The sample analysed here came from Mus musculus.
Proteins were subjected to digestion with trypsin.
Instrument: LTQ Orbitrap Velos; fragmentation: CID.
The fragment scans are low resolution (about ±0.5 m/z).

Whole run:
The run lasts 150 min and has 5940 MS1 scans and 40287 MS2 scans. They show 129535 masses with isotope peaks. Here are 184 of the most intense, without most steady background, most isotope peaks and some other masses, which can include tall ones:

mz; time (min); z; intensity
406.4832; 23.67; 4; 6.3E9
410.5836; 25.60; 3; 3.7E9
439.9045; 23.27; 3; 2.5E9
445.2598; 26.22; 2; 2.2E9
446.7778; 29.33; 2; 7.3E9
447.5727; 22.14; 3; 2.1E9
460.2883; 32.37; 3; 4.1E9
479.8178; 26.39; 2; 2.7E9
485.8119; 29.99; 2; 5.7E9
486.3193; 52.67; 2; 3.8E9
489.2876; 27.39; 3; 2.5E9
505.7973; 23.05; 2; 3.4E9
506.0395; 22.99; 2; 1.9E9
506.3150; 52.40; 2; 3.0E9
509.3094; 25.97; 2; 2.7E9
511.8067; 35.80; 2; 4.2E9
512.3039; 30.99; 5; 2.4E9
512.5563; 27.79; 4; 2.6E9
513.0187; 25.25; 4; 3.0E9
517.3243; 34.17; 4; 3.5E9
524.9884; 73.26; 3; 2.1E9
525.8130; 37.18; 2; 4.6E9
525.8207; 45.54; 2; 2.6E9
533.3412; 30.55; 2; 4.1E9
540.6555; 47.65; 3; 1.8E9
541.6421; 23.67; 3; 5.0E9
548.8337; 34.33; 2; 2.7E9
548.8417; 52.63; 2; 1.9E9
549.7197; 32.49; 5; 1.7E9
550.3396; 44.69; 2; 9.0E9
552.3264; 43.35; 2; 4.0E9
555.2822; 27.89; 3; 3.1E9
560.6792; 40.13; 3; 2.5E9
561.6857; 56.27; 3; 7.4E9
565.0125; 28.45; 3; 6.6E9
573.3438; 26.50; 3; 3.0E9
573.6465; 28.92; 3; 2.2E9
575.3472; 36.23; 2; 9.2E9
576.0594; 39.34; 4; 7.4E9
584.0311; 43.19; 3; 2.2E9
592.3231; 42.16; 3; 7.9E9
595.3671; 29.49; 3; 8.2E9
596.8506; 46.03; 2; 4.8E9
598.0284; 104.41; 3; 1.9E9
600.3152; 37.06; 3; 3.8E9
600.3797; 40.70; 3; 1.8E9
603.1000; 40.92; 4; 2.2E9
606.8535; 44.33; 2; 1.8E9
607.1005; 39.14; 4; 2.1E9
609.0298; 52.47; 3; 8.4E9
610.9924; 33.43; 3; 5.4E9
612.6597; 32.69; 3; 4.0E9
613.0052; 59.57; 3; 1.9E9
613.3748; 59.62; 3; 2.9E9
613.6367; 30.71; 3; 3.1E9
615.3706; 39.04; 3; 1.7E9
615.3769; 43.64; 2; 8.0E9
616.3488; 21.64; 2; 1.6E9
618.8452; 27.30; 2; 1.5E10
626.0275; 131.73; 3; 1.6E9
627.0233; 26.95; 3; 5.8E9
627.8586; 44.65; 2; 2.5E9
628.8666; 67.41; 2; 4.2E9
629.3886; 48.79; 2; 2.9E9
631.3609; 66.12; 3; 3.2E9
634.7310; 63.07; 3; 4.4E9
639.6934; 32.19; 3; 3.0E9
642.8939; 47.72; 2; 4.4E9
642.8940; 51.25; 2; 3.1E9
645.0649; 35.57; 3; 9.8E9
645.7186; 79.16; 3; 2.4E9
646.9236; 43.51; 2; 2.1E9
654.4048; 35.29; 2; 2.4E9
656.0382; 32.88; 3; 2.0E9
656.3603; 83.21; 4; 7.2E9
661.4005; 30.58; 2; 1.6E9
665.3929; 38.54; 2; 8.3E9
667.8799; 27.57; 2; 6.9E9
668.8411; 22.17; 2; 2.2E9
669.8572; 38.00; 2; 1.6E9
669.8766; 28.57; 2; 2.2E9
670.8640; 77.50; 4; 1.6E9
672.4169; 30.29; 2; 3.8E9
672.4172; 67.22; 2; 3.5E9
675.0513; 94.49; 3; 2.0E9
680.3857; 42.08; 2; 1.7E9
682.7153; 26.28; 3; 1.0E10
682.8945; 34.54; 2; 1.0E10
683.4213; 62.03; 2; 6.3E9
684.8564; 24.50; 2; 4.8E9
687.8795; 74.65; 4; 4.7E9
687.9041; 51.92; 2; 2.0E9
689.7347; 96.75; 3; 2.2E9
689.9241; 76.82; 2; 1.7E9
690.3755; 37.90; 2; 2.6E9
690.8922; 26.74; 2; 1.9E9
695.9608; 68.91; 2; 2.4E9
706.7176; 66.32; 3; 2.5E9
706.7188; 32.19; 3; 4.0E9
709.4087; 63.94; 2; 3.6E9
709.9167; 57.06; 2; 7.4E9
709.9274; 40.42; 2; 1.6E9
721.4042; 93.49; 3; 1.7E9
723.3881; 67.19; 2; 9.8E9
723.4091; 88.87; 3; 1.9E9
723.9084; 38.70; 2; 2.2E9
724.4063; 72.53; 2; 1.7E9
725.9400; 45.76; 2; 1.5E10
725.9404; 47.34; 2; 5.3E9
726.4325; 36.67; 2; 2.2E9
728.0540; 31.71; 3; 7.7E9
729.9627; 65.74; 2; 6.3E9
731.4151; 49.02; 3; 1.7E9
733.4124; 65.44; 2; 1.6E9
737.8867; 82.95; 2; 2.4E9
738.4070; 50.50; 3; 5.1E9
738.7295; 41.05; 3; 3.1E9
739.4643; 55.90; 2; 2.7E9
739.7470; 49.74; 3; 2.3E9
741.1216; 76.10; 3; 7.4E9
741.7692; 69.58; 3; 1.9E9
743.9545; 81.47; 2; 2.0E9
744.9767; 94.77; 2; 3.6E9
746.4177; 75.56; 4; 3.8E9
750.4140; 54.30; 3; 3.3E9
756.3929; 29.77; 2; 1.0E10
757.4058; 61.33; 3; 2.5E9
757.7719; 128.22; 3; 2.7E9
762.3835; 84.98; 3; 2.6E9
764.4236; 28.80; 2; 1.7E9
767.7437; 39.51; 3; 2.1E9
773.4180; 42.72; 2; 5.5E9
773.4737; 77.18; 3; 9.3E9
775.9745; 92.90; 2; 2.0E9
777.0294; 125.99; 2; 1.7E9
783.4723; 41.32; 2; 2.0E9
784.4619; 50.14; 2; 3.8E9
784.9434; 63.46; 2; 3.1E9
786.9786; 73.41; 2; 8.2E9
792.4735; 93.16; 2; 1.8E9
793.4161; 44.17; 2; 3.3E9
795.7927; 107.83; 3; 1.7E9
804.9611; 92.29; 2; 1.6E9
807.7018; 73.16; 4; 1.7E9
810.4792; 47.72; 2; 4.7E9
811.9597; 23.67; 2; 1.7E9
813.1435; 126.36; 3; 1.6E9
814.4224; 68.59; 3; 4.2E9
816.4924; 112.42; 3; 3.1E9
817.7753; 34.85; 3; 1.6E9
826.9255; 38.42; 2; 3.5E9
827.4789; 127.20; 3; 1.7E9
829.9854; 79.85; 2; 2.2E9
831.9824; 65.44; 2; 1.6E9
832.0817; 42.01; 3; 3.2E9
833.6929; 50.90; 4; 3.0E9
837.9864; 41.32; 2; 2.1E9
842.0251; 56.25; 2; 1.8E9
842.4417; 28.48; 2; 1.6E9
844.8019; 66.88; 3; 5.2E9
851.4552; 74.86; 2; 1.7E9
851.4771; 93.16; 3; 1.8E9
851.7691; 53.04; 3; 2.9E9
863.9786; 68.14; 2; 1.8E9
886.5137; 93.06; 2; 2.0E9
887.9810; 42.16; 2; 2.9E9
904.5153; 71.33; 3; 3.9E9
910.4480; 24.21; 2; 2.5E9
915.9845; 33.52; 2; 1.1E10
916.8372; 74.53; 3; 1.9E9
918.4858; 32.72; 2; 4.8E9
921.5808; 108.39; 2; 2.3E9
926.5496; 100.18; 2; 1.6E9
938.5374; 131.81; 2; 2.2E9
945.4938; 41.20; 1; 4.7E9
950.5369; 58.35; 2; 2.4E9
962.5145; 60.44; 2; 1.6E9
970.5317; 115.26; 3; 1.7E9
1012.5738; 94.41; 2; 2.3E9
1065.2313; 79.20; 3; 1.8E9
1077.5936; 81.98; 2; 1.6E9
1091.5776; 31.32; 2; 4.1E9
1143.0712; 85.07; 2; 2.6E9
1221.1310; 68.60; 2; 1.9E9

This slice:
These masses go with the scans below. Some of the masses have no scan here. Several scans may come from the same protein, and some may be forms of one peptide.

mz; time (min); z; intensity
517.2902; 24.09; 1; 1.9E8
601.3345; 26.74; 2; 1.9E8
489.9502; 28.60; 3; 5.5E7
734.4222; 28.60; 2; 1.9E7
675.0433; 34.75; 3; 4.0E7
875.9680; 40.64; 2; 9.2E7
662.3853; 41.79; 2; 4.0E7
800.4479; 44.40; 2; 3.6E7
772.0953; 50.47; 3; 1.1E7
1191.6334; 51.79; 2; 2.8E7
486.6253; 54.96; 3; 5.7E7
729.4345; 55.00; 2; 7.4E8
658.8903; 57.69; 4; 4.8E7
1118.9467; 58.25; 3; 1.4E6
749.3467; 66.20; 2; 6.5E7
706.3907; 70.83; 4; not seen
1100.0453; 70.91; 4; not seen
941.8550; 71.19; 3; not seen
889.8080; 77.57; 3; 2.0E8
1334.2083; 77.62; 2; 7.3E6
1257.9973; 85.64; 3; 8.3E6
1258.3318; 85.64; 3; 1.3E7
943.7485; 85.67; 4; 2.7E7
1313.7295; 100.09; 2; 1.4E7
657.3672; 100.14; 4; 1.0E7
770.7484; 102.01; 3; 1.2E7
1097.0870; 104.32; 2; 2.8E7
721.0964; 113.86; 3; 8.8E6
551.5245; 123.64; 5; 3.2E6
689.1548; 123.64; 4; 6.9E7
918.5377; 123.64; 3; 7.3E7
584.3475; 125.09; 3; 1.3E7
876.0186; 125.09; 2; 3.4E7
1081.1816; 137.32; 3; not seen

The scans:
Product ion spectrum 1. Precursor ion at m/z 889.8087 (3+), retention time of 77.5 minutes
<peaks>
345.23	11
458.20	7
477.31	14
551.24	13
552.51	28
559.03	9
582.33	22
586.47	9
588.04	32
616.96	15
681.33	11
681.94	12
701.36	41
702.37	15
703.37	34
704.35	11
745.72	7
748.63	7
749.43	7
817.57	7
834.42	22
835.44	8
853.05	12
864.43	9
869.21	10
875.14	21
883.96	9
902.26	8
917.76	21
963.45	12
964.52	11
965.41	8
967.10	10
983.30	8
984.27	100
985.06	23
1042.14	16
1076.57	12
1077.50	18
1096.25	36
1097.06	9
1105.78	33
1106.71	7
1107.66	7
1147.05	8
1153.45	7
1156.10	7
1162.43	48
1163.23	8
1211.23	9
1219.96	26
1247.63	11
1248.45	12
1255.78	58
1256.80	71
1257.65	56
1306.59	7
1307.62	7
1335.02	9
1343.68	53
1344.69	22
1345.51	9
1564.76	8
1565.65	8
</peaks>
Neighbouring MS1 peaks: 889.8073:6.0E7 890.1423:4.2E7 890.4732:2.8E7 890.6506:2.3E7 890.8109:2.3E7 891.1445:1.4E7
Matched peaks: 477.31 = y2, 703.37 = y4, 834.42 = y5, 552.51 = y7++, 616.96 = y8++, 681.33 = y9++, 745.72 = y10++, 853.05 = y12++, 984.27 = y14++, 1077.50 = y16++, 1105.78 = y17++, 1162.43 = y18++, 345.23 = b1, 458.20 = b2, 586.47 = b4, 701.36 = b5, 864.43 = b6, 963.45 = b7, 1076.57 = b8, 1306.59 = b10, 1564.76 = b12, 917.76 = b14++, 983.30 = b15++, 1096.25 = b17++, 1147.05 = b18++, 817.57 = y5-NH3, 883.96 = parent-H2O+++, 702.37 = b5 13C, 704.35 = y4 13C, 835.44 = y5 13C, 1307.62 = b10 13C, 1565.65 = b12 13C
ID: [TMT6plex]-DLGADYVLTEEELRMPETK[TMT6plex]
Confidence: 99%
Could also be: -
From: Enoyl-[acyl-carrier-protein] reductase, mitochondrial (Mecr, Q9DCS3)

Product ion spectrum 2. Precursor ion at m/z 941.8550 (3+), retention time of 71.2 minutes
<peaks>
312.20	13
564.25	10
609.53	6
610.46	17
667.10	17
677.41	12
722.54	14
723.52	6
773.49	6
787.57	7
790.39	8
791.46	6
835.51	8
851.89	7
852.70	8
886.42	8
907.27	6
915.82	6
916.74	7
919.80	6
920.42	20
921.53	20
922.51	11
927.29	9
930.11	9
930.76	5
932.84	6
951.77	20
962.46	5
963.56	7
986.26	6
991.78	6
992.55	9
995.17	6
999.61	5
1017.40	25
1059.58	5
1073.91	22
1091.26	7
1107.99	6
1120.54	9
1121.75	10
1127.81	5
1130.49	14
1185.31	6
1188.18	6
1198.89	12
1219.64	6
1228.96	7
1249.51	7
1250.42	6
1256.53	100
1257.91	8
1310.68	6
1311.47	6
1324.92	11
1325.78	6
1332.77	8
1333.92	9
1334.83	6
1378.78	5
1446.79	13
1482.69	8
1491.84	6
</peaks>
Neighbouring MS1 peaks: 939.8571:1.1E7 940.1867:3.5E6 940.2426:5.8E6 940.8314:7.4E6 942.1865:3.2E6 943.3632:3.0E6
Matched peaks: 312.20 = y2, 564.25 = y4, 677.41 = y5, 790.39 = y6, 921.53 = y7, 992.55 = y8, 1120.54 = y9, 1249.51 = y10, 930.76 = y15++, 1228.96 = y20++, 609.53 = b3, 722.54 = b4, 835.51 = b5, 963.56 = b6, 610.46 = b8++, 1332.77 = b9, 667.10 = b9++, 787.57 = b11++, 951.77 = b14++, 1017.40 = b15++, 1073.91 = b16++, 1130.49 = b17++, 1198.89 = b18++, 1256.53 = b19++, 1324.92 = b20++, 773.49 = y6-NH3, 922.51 = y7 13C, 1250.42 = y10 13C
ID: [TMT6plex]-HLEILQQQLLQEQAMLLHDHR as its M+1 isotope
Confidence: 85%
Could also be: [TMT6plex]-HLEILQQQLLQEQ[Deamidated]AMLLHDHR 10%; [TMT6plex]-HLEILQQQLLQ[Deamidated]EQAMLLHDHR 5%
From: Mitogen-activated protein kinase kinase kinase kinase 4 (Map4k4, P97820)

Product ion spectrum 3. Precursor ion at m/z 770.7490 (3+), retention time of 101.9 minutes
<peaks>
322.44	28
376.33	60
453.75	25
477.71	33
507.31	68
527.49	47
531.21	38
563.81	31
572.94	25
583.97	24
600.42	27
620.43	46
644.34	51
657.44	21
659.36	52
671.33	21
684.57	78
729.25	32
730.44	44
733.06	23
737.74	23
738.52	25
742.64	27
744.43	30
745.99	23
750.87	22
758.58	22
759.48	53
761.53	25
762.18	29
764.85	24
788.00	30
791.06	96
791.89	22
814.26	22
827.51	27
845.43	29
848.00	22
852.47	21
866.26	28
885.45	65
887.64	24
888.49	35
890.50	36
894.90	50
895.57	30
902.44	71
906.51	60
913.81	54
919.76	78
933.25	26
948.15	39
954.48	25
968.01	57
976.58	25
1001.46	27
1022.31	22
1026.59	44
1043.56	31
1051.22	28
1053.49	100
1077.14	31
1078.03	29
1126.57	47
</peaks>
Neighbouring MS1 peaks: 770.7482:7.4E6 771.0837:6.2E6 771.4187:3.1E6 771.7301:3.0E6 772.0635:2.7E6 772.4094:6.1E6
Matched peaks: 376.33 = y1, 507.31 = y2, 644.34 = y3, 759.48 = y4, 906.51 = y5, 453.75 = y5++, 1053.49 = y6, 583.97 = y7++, 890.50 = y13++, 948.15 = y14++, 976.58 = y15++, 531.21 = b3, 659.36 = b4, 885.45 = b6, 1043.56 = b8, 572.94 = b9++, 902.44 = b14++, 968.01 = b15++, 954.48 = b7-H2O, 563.81 = b9-H2O++, 620.43 = b10-H2O++, 764.85 = parent-H2O+++
ID: [TMT6plex]-EGDQLLSATIFFDHMK[TMT6plex]
Confidence: 99%
Could also be: -
From: AHNAK nucleoprotein 2 (Ahnak2, A0A7N9VR94)

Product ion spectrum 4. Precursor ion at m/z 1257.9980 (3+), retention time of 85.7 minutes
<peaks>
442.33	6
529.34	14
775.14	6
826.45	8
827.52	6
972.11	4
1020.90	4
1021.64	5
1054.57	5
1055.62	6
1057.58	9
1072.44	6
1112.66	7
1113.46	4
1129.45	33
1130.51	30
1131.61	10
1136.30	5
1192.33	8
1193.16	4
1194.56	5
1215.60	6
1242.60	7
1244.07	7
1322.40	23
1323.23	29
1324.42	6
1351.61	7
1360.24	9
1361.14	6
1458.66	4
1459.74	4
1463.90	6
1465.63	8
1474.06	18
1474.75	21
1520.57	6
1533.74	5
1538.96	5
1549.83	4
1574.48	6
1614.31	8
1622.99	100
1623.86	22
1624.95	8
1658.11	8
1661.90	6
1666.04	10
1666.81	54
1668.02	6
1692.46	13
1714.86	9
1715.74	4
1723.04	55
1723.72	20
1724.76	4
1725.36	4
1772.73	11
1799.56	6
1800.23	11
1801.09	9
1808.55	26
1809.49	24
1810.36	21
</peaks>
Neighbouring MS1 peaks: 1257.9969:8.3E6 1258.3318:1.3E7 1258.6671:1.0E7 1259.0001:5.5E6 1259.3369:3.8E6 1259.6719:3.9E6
Matched peaks: 1072.44 = y9, 1129.45 = y10, 1458.66 = y13, 1474.06 = y27++, 1666.04 = y31++, 442.33 = b2, 529.34 = b3, 826.45 = b6, 775.14 = b11++, 1322.40 = b23++, 1799.56 = b32++, 1714.86 = y16-NH3 or a13, 1130.51 = y10 13C, 1459.74 = y13 13C
ID: [TMT6plex]-VLSPAEC[Nethylmaleimide]PQLRPPGAAVATTSLEGPQLSQESQR
Confidence: 90%
Could also be: -
From: KN motif and ankyrin repeat domain-containing protein 2 (Kank2, Q8BX02)

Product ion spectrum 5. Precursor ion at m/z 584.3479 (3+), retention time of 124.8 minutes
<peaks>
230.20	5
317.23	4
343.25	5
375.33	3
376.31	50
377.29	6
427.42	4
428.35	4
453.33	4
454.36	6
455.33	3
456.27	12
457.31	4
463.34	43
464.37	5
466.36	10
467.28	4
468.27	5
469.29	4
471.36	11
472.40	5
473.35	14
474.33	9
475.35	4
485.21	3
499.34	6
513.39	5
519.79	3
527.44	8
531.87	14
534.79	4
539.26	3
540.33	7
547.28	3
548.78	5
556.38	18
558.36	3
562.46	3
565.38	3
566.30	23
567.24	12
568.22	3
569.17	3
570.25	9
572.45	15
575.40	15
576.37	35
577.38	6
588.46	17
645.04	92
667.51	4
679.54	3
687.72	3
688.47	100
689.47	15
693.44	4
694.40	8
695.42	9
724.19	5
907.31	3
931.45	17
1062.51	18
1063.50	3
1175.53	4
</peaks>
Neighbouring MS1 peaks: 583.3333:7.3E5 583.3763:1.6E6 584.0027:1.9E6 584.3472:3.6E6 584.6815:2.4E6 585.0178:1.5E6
Matched peaks: 376.31 = y1, 463.34 = y2, 576.37 = y3, 689.47 = y4, 468.27 = y6++, 343.25 = b1, 456.27 = b2, 931.45 = b6, 466.36 = b6++, 1062.51 = b7, 531.87 = b7++, 1175.53 = b8, 588.46 = b8++, 645.04 = b9++, 688.47 = b10++, 558.36 = y3-H2O, 575.40 = y8-H2O++, 566.30 = b3-H2O, 667.51 = b4-H2O, 428.35 = a2, 556.38 = a3, 377.29 = y1 13C, 464.37 = y2 13C, 577.38 = y3 13C, 1063.50 = b7 13C
ID: [TMT6plex]-LLQTMDMIISK[TMT6plex]
Confidence: 99%
Could also be: -
From: Golgi pH regulator (Gpr89, Q8BS95)

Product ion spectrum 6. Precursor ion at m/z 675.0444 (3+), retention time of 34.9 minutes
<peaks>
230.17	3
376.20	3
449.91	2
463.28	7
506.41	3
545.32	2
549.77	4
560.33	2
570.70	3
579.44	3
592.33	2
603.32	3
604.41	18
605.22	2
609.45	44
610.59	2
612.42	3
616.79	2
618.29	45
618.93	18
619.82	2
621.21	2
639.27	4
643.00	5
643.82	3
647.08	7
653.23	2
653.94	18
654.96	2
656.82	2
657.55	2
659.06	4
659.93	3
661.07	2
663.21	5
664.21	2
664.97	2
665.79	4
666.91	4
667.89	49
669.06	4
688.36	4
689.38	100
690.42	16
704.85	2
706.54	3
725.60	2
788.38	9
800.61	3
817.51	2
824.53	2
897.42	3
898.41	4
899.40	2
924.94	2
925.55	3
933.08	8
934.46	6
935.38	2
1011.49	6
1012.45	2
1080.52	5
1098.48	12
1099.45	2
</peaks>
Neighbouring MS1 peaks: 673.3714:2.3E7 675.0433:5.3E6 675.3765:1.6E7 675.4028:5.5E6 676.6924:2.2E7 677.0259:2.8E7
Matched peaks: 376.20 = y1, 463.28 = y2, 592.33 = y3, 689.38 = y4, 788.38 = y5, 925.55 = y6, 898.41 = b6, 1011.49 = b7, 1098.48 = b8, 549.77 = b8++, 618.29 = b9++, 667.89 = b10++, 1080.52 = b8-H2O, 609.45 = b9-H2O++, 690.42 = y4 13C, 899.40 = b6 13C, 1099.45 = b8 13C
ID: [TMT6plex]-AAAC[Nethylmaleimide]VQLSHVPESK[TMT6plex]
Confidence: 99%
Could also be: -
From: AHNAK nucleoprotein 2 (Ahnak2, A0A7N9VR94)

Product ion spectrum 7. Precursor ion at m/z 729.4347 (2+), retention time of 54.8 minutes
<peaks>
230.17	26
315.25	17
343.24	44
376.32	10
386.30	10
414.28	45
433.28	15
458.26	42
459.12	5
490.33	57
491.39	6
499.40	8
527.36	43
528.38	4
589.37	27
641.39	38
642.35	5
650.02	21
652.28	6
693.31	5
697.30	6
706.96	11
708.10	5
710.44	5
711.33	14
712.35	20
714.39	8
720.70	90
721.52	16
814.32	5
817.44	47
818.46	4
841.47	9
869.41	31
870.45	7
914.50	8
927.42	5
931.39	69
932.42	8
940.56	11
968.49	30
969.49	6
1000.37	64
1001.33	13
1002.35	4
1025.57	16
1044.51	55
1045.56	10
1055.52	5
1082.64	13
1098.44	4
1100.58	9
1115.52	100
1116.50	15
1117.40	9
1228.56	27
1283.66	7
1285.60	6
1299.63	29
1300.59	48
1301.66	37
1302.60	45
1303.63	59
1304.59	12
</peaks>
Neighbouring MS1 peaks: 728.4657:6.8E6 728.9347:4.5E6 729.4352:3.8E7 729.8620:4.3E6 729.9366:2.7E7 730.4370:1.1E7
Matched peaks: 376.32 = y1, 433.28 = y2, 490.33 = y3, 589.37 = y4, 817.44 = y5, 931.39 = y6, 1044.51 = y7, 1115.52 = y8, 343.24 = b1, 414.28 = b2, 527.36 = b3, 641.39 = b4, 869.41 = b5, 968.49 = b6, 1025.57 = b7, 1082.64 = b8, 914.50 = y6-NH3, 315.25 = a1, 386.30 = a2, 499.40 = a3, 841.47 = a5, 940.56 = a6, 720.70 = parent-H2O++, 491.39 = y3 13C, 528.38 = b3 13C, 642.35 = b4 13C, 818.46 = y5 13C, 870.45 = b5 13C, 932.42 = y6 13C, 969.49 = b6 13C, 1045.56 = y7 13C, 1116.50 = y8 13C
ID: [TMT6plex]-LALNC[Nethylmaleimide]VGGK[TMT6plex]
Confidence: 99%
Could also be: -
From: Enoyl-[acyl-carrier-protein] reductase, mitochondrial (Mecr, Q9DCS3)

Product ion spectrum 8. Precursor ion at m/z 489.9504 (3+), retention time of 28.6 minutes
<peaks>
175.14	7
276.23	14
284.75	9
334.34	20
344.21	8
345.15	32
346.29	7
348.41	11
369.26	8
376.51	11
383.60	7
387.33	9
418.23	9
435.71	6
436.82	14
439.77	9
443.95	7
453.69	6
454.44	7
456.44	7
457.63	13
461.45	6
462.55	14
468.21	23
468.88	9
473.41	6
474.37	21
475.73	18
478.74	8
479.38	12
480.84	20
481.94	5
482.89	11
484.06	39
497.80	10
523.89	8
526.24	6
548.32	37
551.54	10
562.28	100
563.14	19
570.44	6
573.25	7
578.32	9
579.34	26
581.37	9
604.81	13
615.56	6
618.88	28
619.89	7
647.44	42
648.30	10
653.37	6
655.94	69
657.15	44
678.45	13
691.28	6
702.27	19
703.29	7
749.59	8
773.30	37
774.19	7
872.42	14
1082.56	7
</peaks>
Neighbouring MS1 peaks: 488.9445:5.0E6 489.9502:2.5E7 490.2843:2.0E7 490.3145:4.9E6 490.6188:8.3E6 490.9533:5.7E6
Matched peaks: 175.14 = y1, 345.15 = y3, 474.37 = y4, 702.27 = y5, 773.30 = y6, 387.33 = y6++, 872.42 = y7, 436.82 = y7++, 1082.56 = y9, 348.41 = b4++, 497.80 = b6++, 562.28 = b7++, 618.88 = b8++, 647.44 = b9++, 578.32 = b3-H2O, 579.34 = b3-NH3, 678.45 = b4-NH3, 484.06 = parent-H2O+++, 703.29 = y5 13C, 774.19 = y6 13C
ID: [TMT6plex]-RPIVAC[Nethylmaleimide]ELGR
Confidence: 99%
Could also be: -
From: Replication termination factor 2 (Rtf2, Q99K95)

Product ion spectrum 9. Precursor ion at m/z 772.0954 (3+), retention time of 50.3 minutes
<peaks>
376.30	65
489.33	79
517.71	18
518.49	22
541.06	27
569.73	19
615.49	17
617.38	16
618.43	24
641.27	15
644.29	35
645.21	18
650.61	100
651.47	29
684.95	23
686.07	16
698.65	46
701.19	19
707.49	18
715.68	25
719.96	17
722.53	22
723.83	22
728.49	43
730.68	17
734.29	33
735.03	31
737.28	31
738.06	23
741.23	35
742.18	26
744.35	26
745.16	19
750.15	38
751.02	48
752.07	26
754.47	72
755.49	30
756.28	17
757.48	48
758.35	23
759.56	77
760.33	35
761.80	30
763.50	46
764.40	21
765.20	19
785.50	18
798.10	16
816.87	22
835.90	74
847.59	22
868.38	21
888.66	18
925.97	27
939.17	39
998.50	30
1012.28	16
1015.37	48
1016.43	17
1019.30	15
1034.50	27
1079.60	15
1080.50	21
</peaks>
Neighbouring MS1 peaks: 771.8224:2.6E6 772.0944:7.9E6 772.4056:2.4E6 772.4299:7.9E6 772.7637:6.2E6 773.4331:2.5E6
Matched peaks: 644.29 = y6, 741.23 = y7, 1034.50 = y10, 650.61 = y13++, 734.29 = y15++, 1015.37 = b9, 835.90 = b16++, 489.33 = a3, 641.27 = b12++ or y13-H2O++, 645.21 = y6 13C, 1016.43 = b9 13C
ID: [TMT6plex]-DATASATPAPPAPPVPPVSSVR
Confidence: 65%
Could also be: -
From: Junction-mediating and regulatory protein (Jmy, A0A0R4J0V4), if the peptide is right

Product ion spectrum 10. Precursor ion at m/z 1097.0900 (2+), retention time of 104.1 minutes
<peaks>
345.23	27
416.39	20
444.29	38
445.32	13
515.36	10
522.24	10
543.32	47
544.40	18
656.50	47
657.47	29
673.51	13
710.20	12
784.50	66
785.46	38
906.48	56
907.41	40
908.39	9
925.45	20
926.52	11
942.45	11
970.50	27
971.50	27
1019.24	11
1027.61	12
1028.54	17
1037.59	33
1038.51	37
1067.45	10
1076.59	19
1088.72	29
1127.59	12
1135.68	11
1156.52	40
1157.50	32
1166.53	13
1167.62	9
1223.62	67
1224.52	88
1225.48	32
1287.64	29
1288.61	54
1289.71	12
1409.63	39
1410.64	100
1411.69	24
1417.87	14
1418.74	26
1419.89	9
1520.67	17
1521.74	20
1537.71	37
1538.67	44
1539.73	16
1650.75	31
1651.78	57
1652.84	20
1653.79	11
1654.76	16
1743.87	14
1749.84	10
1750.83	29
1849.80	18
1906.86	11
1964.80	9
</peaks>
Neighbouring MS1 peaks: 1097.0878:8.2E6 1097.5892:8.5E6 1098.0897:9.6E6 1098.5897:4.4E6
Matched peaks: 522.24 = y4, 906.48 = y8, 1037.59 = y9, 1166.53 = y10, 1223.62 = y11, 1409.63 = y12, 1537.71 = y13, 1650.75 = y14, 1749.84 = y15, 925.45 = y16++, 345.23 = b1, 444.29 = b2, 543.32 = b3, 656.50 = b4, 784.50 = b5, 970.50 = b6, 1027.61 = b7, 1156.52 = b8, 1287.64 = b9, 1520.67 = y13-NH3, 1654.76 = b13-NH3, 416.39 = a2, 515.36 = a3, 445.32 = b2 13C, 544.40 = b3 13C, 785.46 = b5 13C, 907.41 = y8 13C, 1157.50 = b8 13C, 1167.62 = y10 13C, 1521.74 = y13-NH3 13C, 1538.67 = y13 13C
ID: [TMT6plex]-DVVLQWGEMPTSVAYIR
Confidence: 99%
Could also be: -
From: Mitogen-activated protein kinase kinase kinase kinase 4 (Map4k4, P97820)

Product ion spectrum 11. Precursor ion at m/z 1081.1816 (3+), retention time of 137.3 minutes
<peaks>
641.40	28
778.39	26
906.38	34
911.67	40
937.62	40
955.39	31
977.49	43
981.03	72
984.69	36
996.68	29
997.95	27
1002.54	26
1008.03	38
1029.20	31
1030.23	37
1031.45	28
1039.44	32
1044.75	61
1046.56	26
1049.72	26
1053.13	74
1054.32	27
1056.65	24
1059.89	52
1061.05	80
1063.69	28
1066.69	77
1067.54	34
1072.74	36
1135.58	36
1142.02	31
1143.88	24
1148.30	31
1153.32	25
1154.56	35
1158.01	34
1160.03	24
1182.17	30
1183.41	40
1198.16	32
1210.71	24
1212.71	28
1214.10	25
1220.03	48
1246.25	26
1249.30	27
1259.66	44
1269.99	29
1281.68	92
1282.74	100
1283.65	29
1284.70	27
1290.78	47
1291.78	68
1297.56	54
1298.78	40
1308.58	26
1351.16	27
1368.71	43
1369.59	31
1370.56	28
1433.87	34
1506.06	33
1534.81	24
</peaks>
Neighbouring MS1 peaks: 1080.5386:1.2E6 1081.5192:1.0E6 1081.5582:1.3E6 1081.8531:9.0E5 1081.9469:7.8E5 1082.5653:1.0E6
Matched peaks: 778.39 = y7, 906.38 = y8, 977.49 = y9, 937.62 = y16++, 981.03 = y17++, 1030.23 = y18++, 1143.88 = y20++, 955.39 = b7, 1281.68 = b10, 1368.71 = b11, 1297.56 = b21++, 1506.06 = b25++, 1066.69 = b17-H2O++, 1369.59 = b11 13C
ID: [TMT6plex]-ASEDPLLNLVSPLDC[Nethylmaleimide]EVDAQEGDNMGR
Confidence: 90%
Could also be: -
From: Probable aminopeptidase NPEPL1 (Npepl1, Q6NSR8)

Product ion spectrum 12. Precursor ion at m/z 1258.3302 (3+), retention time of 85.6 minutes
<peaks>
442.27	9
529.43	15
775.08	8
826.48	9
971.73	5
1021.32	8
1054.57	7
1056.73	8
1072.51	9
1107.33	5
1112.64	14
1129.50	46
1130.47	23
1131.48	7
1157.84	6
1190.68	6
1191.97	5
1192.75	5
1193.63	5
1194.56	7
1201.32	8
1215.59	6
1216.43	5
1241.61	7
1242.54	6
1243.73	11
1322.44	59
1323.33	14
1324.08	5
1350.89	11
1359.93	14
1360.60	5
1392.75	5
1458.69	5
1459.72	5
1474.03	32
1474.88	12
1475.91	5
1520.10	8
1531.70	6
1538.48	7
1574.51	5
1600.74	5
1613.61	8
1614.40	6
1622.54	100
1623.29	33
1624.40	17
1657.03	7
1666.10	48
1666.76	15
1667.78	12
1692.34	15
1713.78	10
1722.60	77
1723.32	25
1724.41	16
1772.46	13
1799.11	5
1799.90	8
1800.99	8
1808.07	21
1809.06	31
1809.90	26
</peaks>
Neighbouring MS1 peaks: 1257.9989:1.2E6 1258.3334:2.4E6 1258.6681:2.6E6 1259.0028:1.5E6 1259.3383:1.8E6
Matched peaks: 1072.51 = y9, 1129.50 = y10, 1458.69 = y13, 1112.64 = y22++, 1190.68 = y23++, 1359.93 = y26++, 1474.03 = y27++, 1538.48 = y28++, 1622.54 = y30++, 1666.10 = y31++, 1722.60 = y32++, 442.27 = b2, 529.43 = b3, 826.48 = b6, 1392.75 = b10, 775.08 = b11++, 1799.90 = b14, 971.73 = b16++, 1021.32 = b17++, 1056.73 = b18++, 1107.33 = b19++, 1157.84 = b20++, 1201.32 = b21++, 1322.44 = b23++, 1520.10 = b27++, 1692.34 = b30++, 1241.61 = y11-NH3, 1657.03 = y31-H2O++, 1531.70 = b11-NH3, 1350.89 = b24++ or y26-H2O++, 1130.47 = y10 13C, 1242.54 = y11-NH3 13C, 1459.72 = y13 13C, 1800.99 = b14 13C
ID: [TMT6plex]-VLSPAEC[Nethylmaleimide]PQLRPPGAAVATTSLEGPQLSQESQR as its M+1 isotope
Confidence: 99%
Could also be: -
From: KN motif and ankyrin repeat domain-containing protein 2 (Kank2, Q8BX02)

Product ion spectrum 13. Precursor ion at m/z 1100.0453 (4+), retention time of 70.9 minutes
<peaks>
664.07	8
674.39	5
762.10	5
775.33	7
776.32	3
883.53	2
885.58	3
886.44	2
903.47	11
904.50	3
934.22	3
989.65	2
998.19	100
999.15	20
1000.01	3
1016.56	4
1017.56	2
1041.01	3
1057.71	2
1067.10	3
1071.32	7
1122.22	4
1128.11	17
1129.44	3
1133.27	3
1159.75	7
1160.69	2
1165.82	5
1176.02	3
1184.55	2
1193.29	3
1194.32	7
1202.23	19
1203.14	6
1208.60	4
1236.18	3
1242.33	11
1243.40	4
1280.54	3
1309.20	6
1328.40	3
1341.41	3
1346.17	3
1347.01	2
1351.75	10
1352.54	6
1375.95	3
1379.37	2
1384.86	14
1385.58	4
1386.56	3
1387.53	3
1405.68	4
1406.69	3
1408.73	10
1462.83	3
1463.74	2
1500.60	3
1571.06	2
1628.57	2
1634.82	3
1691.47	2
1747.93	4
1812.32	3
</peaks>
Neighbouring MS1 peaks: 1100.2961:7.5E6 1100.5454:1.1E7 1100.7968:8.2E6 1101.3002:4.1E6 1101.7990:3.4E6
Matched peaks: 674.39 = y7, 775.33 = y8, 903.47 = y9, 1016.56 = y10, 1202.23 = y22++, 664.07 = b7++, 998.19 = b13++, 1462.83 = b21++, 1634.82 = b24++, 1691.47 = b25++, 1194.32 = b17-H3PO4++, 776.32 = y8 13C, 904.50 = y9 13C, 1017.56 = y10 13C
ID: [TMT6plex]-ETPSC[Nethylmaleimide]PK[TMT6plex]PVQDTQPPES[Phospho]PVENSEQLLQTNSGAVAR
Confidence: 75%
Could also be: [TMT6plex]-ETPSC[Nethylmaleimide]PK[TMT6plex]PVQDTQPPESPVENS[Phospho]EQLLQTNSGAVAR 5%
From: Mitochondrial antiviral-signaling protein (Mavs, Q8VCF0)

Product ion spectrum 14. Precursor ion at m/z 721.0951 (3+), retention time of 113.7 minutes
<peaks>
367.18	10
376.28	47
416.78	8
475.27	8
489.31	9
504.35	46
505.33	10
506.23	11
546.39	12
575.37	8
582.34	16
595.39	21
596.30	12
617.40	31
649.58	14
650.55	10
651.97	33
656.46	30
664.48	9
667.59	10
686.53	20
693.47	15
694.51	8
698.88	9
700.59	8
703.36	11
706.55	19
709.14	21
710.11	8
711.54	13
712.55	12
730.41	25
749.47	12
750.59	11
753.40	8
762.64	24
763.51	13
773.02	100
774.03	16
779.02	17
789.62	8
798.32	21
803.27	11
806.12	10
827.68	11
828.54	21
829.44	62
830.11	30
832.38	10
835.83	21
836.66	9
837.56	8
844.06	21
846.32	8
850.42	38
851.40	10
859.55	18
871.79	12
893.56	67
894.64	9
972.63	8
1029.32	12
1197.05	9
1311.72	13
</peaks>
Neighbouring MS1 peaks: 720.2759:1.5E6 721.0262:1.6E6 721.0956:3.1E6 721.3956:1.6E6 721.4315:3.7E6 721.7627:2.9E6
Matched peaks: 376.28 = y1, 504.35 = y2, 617.40 = y3, 730.41 = y4, 859.55 = y5, 972.63 = y6, 1311.72 = y9, 656.46 = y9++, 850.42 = b6, 595.39 = b9++, 651.97 = b10++, 773.02 = b12++, 829.44 = b13++, 893.56 = b14++, 505.33 = y2 13C, 851.40 = b6 13C
ID: [TMT6plex]-DPAHTVPELIELLQK[TMT6plex]
Confidence: 99%
Could also be: -
From: Pumilio homolog 3 (Pum3, Q8BKS9)

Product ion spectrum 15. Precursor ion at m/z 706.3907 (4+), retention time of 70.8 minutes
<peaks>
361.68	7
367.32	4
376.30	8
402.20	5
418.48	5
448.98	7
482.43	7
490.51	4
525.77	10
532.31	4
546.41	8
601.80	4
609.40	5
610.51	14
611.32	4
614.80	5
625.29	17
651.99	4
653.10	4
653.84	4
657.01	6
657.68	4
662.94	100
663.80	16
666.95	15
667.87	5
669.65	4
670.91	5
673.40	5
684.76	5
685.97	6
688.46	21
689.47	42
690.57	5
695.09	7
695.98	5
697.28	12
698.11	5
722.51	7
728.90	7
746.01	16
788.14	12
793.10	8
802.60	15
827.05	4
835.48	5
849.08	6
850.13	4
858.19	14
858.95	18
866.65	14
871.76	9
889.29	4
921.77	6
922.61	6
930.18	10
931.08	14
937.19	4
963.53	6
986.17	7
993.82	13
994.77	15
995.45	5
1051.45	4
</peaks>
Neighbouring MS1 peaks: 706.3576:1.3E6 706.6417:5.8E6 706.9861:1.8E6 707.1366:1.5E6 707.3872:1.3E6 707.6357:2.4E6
Matched peaks: 625.29 = y10++, 689.47 = y11++, 746.01 = y12++, 802.60 = y13++, 866.65 = y14++, 994.77 = y16++, 367.32 = b1, 609.40 = b3, 722.51 = b4, 835.48 = b5, 963.53 = b6, 546.41 = b7++, 610.51 = b8++, 666.95 = b9++
ID: [TMT6plex]-HLEILQQQLLQEQAMLLHDHR
Confidence: 99%
Could also be: -
From: Mitogen-activated protein kinase kinase kinase kinase 4 (Map4k4, P97820)

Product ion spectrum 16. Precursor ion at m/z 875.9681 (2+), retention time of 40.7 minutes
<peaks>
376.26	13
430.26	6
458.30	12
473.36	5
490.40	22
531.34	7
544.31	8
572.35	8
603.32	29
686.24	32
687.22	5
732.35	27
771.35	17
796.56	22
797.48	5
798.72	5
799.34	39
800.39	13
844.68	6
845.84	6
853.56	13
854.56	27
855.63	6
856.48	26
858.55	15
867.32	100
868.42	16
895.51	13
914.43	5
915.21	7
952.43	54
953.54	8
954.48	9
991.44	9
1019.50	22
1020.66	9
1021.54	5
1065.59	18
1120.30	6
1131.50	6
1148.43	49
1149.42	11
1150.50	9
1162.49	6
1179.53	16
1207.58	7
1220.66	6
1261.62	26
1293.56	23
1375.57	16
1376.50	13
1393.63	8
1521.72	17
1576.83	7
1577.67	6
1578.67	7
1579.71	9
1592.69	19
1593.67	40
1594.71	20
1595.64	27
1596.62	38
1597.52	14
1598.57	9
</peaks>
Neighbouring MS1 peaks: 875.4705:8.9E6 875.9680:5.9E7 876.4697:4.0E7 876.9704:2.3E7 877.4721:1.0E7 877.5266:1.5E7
Matched peaks: 376.26 = y1, 490.40 = y2, 603.32 = y3, 732.35 = y4, 895.51 = y5, 952.43 = y6, 1065.59 = y7, 1179.53 = y8, 1293.56 = y9, 458.30 = b1, 572.35 = b2, 686.24 = b3, 799.34 = b4, 856.48 = b5, 1019.50 = b6, 1148.43 = b7, 1261.62 = b8, 1375.57 = b9, 473.36 = y2-NH3, 1162.49 = y8-NH3, 1131.50 = b7-NH3, 430.26 = a1, 544.31 = a2, 771.35 = a4, 991.44 = a6, 867.32 = parent-H2O++, 687.22 = b3 13C, 800.39 = b4 13C, 953.54 = y6 13C, 1020.66 = b6 13C, 1149.42 = b7 13C, 1376.50 = b9 13C
ID: [TMT6plex]-C[Nethylmaleimide]NNLGYEINK[TMT6plex]
Confidence: 99%
Could also be: -
From: Lipoprotein lipase (Lpl, P11152)

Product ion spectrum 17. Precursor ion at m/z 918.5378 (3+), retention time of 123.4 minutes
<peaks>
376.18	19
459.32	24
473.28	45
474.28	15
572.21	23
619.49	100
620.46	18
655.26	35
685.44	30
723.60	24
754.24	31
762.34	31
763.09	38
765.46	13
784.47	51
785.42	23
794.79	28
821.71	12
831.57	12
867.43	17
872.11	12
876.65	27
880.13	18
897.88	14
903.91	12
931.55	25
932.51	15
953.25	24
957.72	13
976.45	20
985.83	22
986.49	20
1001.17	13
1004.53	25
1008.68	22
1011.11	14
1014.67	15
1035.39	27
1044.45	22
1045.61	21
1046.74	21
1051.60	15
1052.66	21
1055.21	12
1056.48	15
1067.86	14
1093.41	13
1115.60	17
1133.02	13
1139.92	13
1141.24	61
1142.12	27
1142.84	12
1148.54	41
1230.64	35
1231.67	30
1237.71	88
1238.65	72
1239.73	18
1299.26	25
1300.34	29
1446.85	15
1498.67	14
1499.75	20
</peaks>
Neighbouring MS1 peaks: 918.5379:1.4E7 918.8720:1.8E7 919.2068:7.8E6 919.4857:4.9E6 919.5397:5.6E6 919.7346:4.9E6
Matched peaks: 376.18 = y1, 473.28 = y2, 1237.71 = y6, 619.49 = y6++, 762.34 = y9++, 985.83 = y13++, 1035.39 = y14++, 1148.54 = y16++, 459.32 = b2, 572.21 = b3, 685.44 = b4, 784.47 = b5, 931.55 = b6, 1115.60 = b8, 1230.64 = b9, 723.60 = b11++, 1141.24 = b16++, 880.13 = b14-H2O++, 474.28 = y2 13C, 785.42 = b5 13C, 932.51 = b6 13C, 1231.67 = b9 13C, 1238.65 = y6 13C
ID: [TMT6plex]-NDLIVFLADQSAPYFK[TMT6plex]PK[TMT6plex]
Confidence: 98%
Could also be: -
From: T-cell immunomodulatory protein (Itfg1, Q99KW9)

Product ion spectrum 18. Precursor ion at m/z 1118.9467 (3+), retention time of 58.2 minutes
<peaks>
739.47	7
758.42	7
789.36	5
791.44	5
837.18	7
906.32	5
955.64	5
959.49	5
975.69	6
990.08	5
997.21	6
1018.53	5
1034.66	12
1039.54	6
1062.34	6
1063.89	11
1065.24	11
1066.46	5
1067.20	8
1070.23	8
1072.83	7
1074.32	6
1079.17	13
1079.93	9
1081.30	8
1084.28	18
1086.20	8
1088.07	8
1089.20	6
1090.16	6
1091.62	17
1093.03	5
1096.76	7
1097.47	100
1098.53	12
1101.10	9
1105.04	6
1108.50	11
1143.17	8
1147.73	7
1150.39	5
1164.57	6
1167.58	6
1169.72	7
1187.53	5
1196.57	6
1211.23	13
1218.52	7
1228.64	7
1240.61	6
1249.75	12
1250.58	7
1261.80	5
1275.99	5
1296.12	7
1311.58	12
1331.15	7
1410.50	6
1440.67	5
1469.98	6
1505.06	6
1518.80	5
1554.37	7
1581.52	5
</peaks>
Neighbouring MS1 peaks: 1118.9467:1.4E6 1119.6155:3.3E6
Matched peaks: -
ID: unknown

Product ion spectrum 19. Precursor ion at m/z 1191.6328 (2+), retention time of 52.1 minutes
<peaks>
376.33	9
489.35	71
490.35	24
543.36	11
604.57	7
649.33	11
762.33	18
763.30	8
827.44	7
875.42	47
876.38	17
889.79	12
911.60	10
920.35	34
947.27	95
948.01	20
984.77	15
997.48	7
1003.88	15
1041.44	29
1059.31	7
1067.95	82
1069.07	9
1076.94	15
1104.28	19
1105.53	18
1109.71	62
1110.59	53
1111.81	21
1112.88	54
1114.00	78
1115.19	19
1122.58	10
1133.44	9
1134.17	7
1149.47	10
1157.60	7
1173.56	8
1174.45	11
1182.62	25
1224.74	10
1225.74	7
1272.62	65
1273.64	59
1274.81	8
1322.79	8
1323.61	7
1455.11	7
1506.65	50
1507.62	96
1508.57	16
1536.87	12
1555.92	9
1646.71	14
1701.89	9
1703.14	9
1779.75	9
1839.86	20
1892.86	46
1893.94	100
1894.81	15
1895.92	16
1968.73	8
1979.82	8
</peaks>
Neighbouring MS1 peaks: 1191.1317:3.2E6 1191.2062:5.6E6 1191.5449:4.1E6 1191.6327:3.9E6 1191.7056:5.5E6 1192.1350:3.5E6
Matched peaks: 1322.79 = y12, 1506.65 = y14, 649.33 = b5, 762.33 = b6, 875.42 = b7, 1059.31 = b9, 1041.44 = b9-H2O, 1779.75 = b16-H2O, 763.30 = b6 13C, 876.38 = b7 13C, 1323.61 = y12 13C
ID: [TMT6plex]-MSGGSLIPSPNQQALSPQPSR as its M+1 isotope
Confidence: 90%
Could also be: -
From: Mitochondrial antiviral-signaling protein (Mavs, Q8VCF0)

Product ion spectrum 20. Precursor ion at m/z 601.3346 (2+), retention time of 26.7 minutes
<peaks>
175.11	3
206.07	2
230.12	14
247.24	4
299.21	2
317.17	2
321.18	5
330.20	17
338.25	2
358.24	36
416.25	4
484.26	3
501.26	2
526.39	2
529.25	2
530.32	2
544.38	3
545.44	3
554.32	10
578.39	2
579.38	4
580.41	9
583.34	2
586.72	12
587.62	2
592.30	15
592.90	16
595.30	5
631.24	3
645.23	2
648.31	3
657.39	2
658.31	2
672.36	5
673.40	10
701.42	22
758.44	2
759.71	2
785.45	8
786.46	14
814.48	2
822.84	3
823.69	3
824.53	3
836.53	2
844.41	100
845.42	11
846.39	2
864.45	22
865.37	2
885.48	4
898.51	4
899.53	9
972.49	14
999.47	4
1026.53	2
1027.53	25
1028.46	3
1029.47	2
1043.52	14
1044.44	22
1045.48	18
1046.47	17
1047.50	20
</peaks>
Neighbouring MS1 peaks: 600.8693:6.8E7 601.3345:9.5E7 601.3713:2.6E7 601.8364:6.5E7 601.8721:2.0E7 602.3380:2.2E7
Matched peaks: 175.11 = y1, 338.25 = y2, 501.26 = y3, 648.31 = y4, 844.41 = y6, 358.24 = b1, 554.32 = b3, 701.42 = b4, 864.45 = b5, 1027.53 = b6, 321.18 = y2-NH3, 484.26 = y3-NH3, 631.24 = y4-NH3, 330.20 = a1, 673.40 = a4, 836.53 = a5, 592.30 = parent-H2O++, 845.42 = y6 13C, 865.37 = b5 13C, 1028.46 = b6 13C
ID: [TMT6plex]-QPVFYYR
Confidence: 99%
Could also be: -
From: DnaJ homolog subfamily C member 1 (Dnajc1, Q61712)

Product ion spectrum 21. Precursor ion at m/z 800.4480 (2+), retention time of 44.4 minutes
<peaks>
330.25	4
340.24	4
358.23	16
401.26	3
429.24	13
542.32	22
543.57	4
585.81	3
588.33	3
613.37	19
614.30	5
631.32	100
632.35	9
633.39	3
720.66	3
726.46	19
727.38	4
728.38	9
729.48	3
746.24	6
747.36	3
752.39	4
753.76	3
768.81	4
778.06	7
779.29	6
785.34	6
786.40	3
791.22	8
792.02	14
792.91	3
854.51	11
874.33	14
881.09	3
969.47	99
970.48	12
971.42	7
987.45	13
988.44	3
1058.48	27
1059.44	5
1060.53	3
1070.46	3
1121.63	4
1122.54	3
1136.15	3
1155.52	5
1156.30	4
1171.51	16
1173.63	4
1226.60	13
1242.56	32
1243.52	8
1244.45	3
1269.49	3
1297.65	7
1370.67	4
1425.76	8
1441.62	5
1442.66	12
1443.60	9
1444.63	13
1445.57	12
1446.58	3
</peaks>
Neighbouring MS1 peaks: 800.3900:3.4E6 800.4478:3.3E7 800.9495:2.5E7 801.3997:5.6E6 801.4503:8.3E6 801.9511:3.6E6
Matched peaks: 631.32 = y5, 746.24 = y6, 874.33 = y7, 987.45 = y8, 1058.48 = y9, 1171.51 = y10, 1242.56 = y11, 358.23 = b1, 429.24 = b2, 542.32 = b3, 613.37 = b4, 726.46 = b5, 854.51 = b6, 969.47 = b7, 1155.52 = b8, 1226.60 = b9, 1297.65 = b10, 1425.76 = b11, 728.38 = y6-H2O, 330.25 = a1, 401.26 = a2, 632.35 = y5 13C, 727.38 = b5 13C, 729.48 = y6-H2O 13C, 747.36 = y6 13C, 988.44 = y8 13C, 1059.44 = y9 13C, 1243.52 = y11 13C
ID: [TMT6plex]-QALALQDWAAQR
Confidence: 99%
Could also be: -
From: Serine/threonine-protein kinase 16 (Stk16, O88697)

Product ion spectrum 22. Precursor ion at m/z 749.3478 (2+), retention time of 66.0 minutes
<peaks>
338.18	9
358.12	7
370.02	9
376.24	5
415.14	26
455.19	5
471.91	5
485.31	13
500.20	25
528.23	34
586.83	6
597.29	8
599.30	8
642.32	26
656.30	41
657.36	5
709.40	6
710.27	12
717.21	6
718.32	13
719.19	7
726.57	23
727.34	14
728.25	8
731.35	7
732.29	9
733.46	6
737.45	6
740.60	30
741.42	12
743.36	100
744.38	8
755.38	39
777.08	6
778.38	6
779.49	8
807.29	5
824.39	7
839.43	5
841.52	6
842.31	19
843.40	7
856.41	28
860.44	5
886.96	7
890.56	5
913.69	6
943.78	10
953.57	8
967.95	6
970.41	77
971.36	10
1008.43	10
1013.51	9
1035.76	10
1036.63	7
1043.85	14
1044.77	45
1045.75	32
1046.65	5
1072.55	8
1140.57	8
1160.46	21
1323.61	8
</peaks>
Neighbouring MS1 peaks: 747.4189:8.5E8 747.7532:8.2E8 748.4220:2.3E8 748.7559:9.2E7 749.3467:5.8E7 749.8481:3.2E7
Matched peaks: 338.18 = y2, 485.31 = y3, 599.30 = y4, 656.30 = y5, 743.36 = y6, 856.41 = y7, 970.41 = y8, 1140.57 = y10, 358.12 = b2, 415.14 = b3, 528.23 = b4, 642.32 = b5, 755.38 = b6, 842.31 = b7, 1013.51 = b9, 1160.46 = b10, 1323.61 = b11, 839.43 = y7-NH3, 737.45 = b6-H2O, 824.39 = b7-H2O, 500.20 = a4, 740.60 = parent-H2O++, 657.36 = y5 13C, 744.38 = y6 13C, 843.40 = b7 13C, 971.36 = y8 13C
ID: C[Nethylmaleimide]EGINISGNFYR
Confidence: 99%
Could also be: -
From: Large ribosomal subunit protein uL13 (Rpl13a, P19253)

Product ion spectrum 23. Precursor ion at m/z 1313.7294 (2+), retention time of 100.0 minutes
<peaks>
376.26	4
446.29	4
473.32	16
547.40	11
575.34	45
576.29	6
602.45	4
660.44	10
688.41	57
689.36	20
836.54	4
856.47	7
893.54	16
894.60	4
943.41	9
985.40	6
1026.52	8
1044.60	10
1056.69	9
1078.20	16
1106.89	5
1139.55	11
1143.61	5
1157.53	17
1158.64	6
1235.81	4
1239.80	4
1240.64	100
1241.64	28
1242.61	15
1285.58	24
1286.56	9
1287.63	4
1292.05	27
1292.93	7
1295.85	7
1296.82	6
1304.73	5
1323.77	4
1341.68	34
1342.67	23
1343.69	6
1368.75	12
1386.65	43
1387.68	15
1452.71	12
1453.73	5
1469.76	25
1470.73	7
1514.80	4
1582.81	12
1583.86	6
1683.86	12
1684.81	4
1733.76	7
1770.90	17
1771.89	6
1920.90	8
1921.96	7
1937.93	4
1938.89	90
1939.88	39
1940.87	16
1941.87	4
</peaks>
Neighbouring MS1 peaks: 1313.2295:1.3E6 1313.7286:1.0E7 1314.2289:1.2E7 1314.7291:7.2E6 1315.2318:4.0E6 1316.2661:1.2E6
Matched peaks: 376.26 = y1, 602.45 = y3, 689.36 = y4, 836.54 = y5, 893.54 = y6, 1056.69 = y7, 1143.61 = y8, 1240.64 = y9, 1341.68 = y10, 1469.76 = y11, 1582.81 = y12, 1683.86 = y13, 1770.90 = y14, 1938.89 = y16, 446.29 = b2, 575.34 = b3, 688.41 = b4, 856.47 = b6, 943.41 = b7, 1044.60 = b8, 1157.53 = b9, 1285.58 = b10, 1386.65 = b11, 1733.76 = b14, 1937.93 = b16, 1323.77 = y10-H2O, 1452.71 = y11-NH3, 1139.55 = b9-H2O, 1368.75 = b11-H2O, 660.44 = a4, 1026.52 = b8-H2O or y17++, 1304.73 = parent-H2O++, 576.29 = b3 13C, 894.60 = y6 13C, 1158.64 = b9 13C, 1241.64 = y9 13C, 1286.56 = b10 13C, 1342.67 = y10 13C, 1387.68 = b11 13C, 1453.73 = y11-NH3 13C, 1470.73 = y11 13C, 1583.86 = y12 13C, 1684.81 = y13 13C, 1771.89 = y14 13C, 1939.88 = y16 13C
ID: [TMT6plex]-ESEIPASTIQTPSYGFSLLK[TMT6plex]
Confidence: 99%
Could also be: -
From: AHNAK nucleoprotein 2 (Ahnak2, A0A7N9VR94)

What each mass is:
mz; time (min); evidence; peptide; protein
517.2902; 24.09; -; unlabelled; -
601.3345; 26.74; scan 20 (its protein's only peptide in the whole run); [TMT6plex]-QPVFYYR; Dnajc1 (rests on one peptide)
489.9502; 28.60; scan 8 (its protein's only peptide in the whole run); [TMT6plex]-RPIVAC[Nethylmaleimide]ELGR; Rtf2 (rests on one peptide)
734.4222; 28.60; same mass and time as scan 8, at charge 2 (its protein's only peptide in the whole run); [TMT6plex]-RPIVAC[Nethylmaleimide]ELGR; Rtf2 (rests on one peptide)
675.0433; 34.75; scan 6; [TMT6plex]-AAAC[Nethylmaleimide]VQLSHVPESK[TMT6plex]; Ahnak2
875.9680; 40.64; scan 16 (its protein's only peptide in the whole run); [TMT6plex]-C[Nethylmaleimide]NNLGYEINK[TMT6plex]; Lpl (rests on one peptide)
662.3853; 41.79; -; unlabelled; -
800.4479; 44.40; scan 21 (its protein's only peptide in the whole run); [TMT6plex]-QALALQDWAAQR; Stk16 (rests on one peptide)
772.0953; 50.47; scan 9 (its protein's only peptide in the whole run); [TMT6plex]-DATASATPAPPAPPVPPVSSVR (uncertain); Jmy, if the peptide is right (rests on one peptide)
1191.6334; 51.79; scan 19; [TMT6plex]-MSGGSLIPSPNQQALSPQPSR as its M+1 isotope; Mavs
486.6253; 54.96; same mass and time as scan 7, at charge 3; [TMT6plex]-LALNC[Nethylmaleimide]VGGK[TMT6plex]; Mecr
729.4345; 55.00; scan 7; [TMT6plex]-LALNC[Nethylmaleimide]VGGK[TMT6plex]; Mecr
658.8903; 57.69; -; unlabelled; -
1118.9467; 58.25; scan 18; unlabelled; -
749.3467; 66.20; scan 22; C[Nethylmaleimide]EGINISGNFYR; Rpl13a
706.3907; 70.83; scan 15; [TMT6plex]-HLEILQQQLLQEQAMLLHDHR; Map4k4
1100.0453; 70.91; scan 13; [TMT6plex]-ETPSC[Nethylmaleimide]PK[TMT6plex]PVQDTQPPES[Phospho]PVENSEQLLQTNSGAVAR (site uncertain); Mavs
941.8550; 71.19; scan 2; [TMT6plex]-HLEILQQQLLQEQAMLLHDHR as its M+1 isotope; Map4k4
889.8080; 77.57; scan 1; [TMT6plex]-DLGADYVLTEEELRMPETK[TMT6plex]; Mecr
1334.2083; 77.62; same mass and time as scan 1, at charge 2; [TMT6plex]-DLGADYVLTEEELRMPETK[TMT6plex]; Mecr
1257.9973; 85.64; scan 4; [TMT6plex]-VLSPAEC[Nethylmaleimide]PQLRPPGAAVATTSLEGPQLSQESQR; Kank2
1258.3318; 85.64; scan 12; [TMT6plex]-VLSPAEC[Nethylmaleimide]PQLRPPGAAVATTSLEGPQLSQESQR as its M+1 isotope; Kank2
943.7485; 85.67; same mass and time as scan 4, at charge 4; [TMT6plex]-VLSPAEC[Nethylmaleimide]PQLRPPGAAVATTSLEGPQLSQESQR; Kank2
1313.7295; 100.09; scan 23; [TMT6plex]-ESEIPASTIQTPSYGFSLLK[TMT6plex]; Ahnak2
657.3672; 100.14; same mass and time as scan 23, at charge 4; [TMT6plex]-ESEIPASTIQTPSYGFSLLK[TMT6plex]; Ahnak2
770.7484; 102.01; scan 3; [TMT6plex]-EGDQLLSATIFFDHMK[TMT6plex]; Ahnak2
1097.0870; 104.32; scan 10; [TMT6plex]-DVVLQWGEMPTSVAYIR; Map4k4
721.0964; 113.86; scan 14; [TMT6plex]-DPAHTVPELIELLQK[TMT6plex]; Pum3
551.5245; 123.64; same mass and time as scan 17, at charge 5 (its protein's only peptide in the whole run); [TMT6plex]-NDLIVFLADQSAPYFK[TMT6plex]PK[TMT6plex]; Itfg1 (rests on one peptide)
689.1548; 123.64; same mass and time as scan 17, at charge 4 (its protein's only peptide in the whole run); [TMT6plex]-NDLIVFLADQSAPYFK[TMT6plex]PK[TMT6plex]; Itfg1 (rests on one peptide)
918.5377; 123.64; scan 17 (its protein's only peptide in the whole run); [TMT6plex]-NDLIVFLADQSAPYFK[TMT6plex]PK[TMT6plex]; Itfg1 (rests on one peptide)
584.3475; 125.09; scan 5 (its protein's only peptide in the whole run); [TMT6plex]-LLQTMDMIISK[TMT6plex]; Gpr89 (rests on one peptide)
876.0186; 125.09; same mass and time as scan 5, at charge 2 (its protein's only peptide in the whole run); [TMT6plex]-LLQTMDMIISK[TMT6plex]; Gpr89 (rests on one peptide)
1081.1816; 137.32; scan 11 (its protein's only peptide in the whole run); [TMT6plex]-ASEDPLLNLVSPLDC[Nethylmaleimide]EVDAQEGDNMGR; Npepl1 (rests on one peptide)

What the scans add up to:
- Scans 1 and 7: 2 peptides of Enoyl-[acyl-carrier-protein] reductase, mitochondrial (Mecr, Q9DCS3). These scans cover residues 230-248 and 259-267 of its 373 residues.
- Scans 2, 10 and 15: 2 peptides of Mitogen-activated protein kinase kinase kinase kinase 4 (Map4k4, P97820). These scans cover residues 477-497 and 1147-1163 of its 1233 residues.
- Scans 3, 6 and 23: 3 peptides of AHNAK nucleoprotein 2 (Ahnak2, A0A7N9VR94). These scans cover residues 151-166, 2962-2975 and 3231-3250 of its 3501 residues.
- Scans 13 and 19: 2 peptides of Mitochondrial antiviral-signaling protein (Mavs, Q8VCF0). These scans cover residues 136-191 of its 503 residues.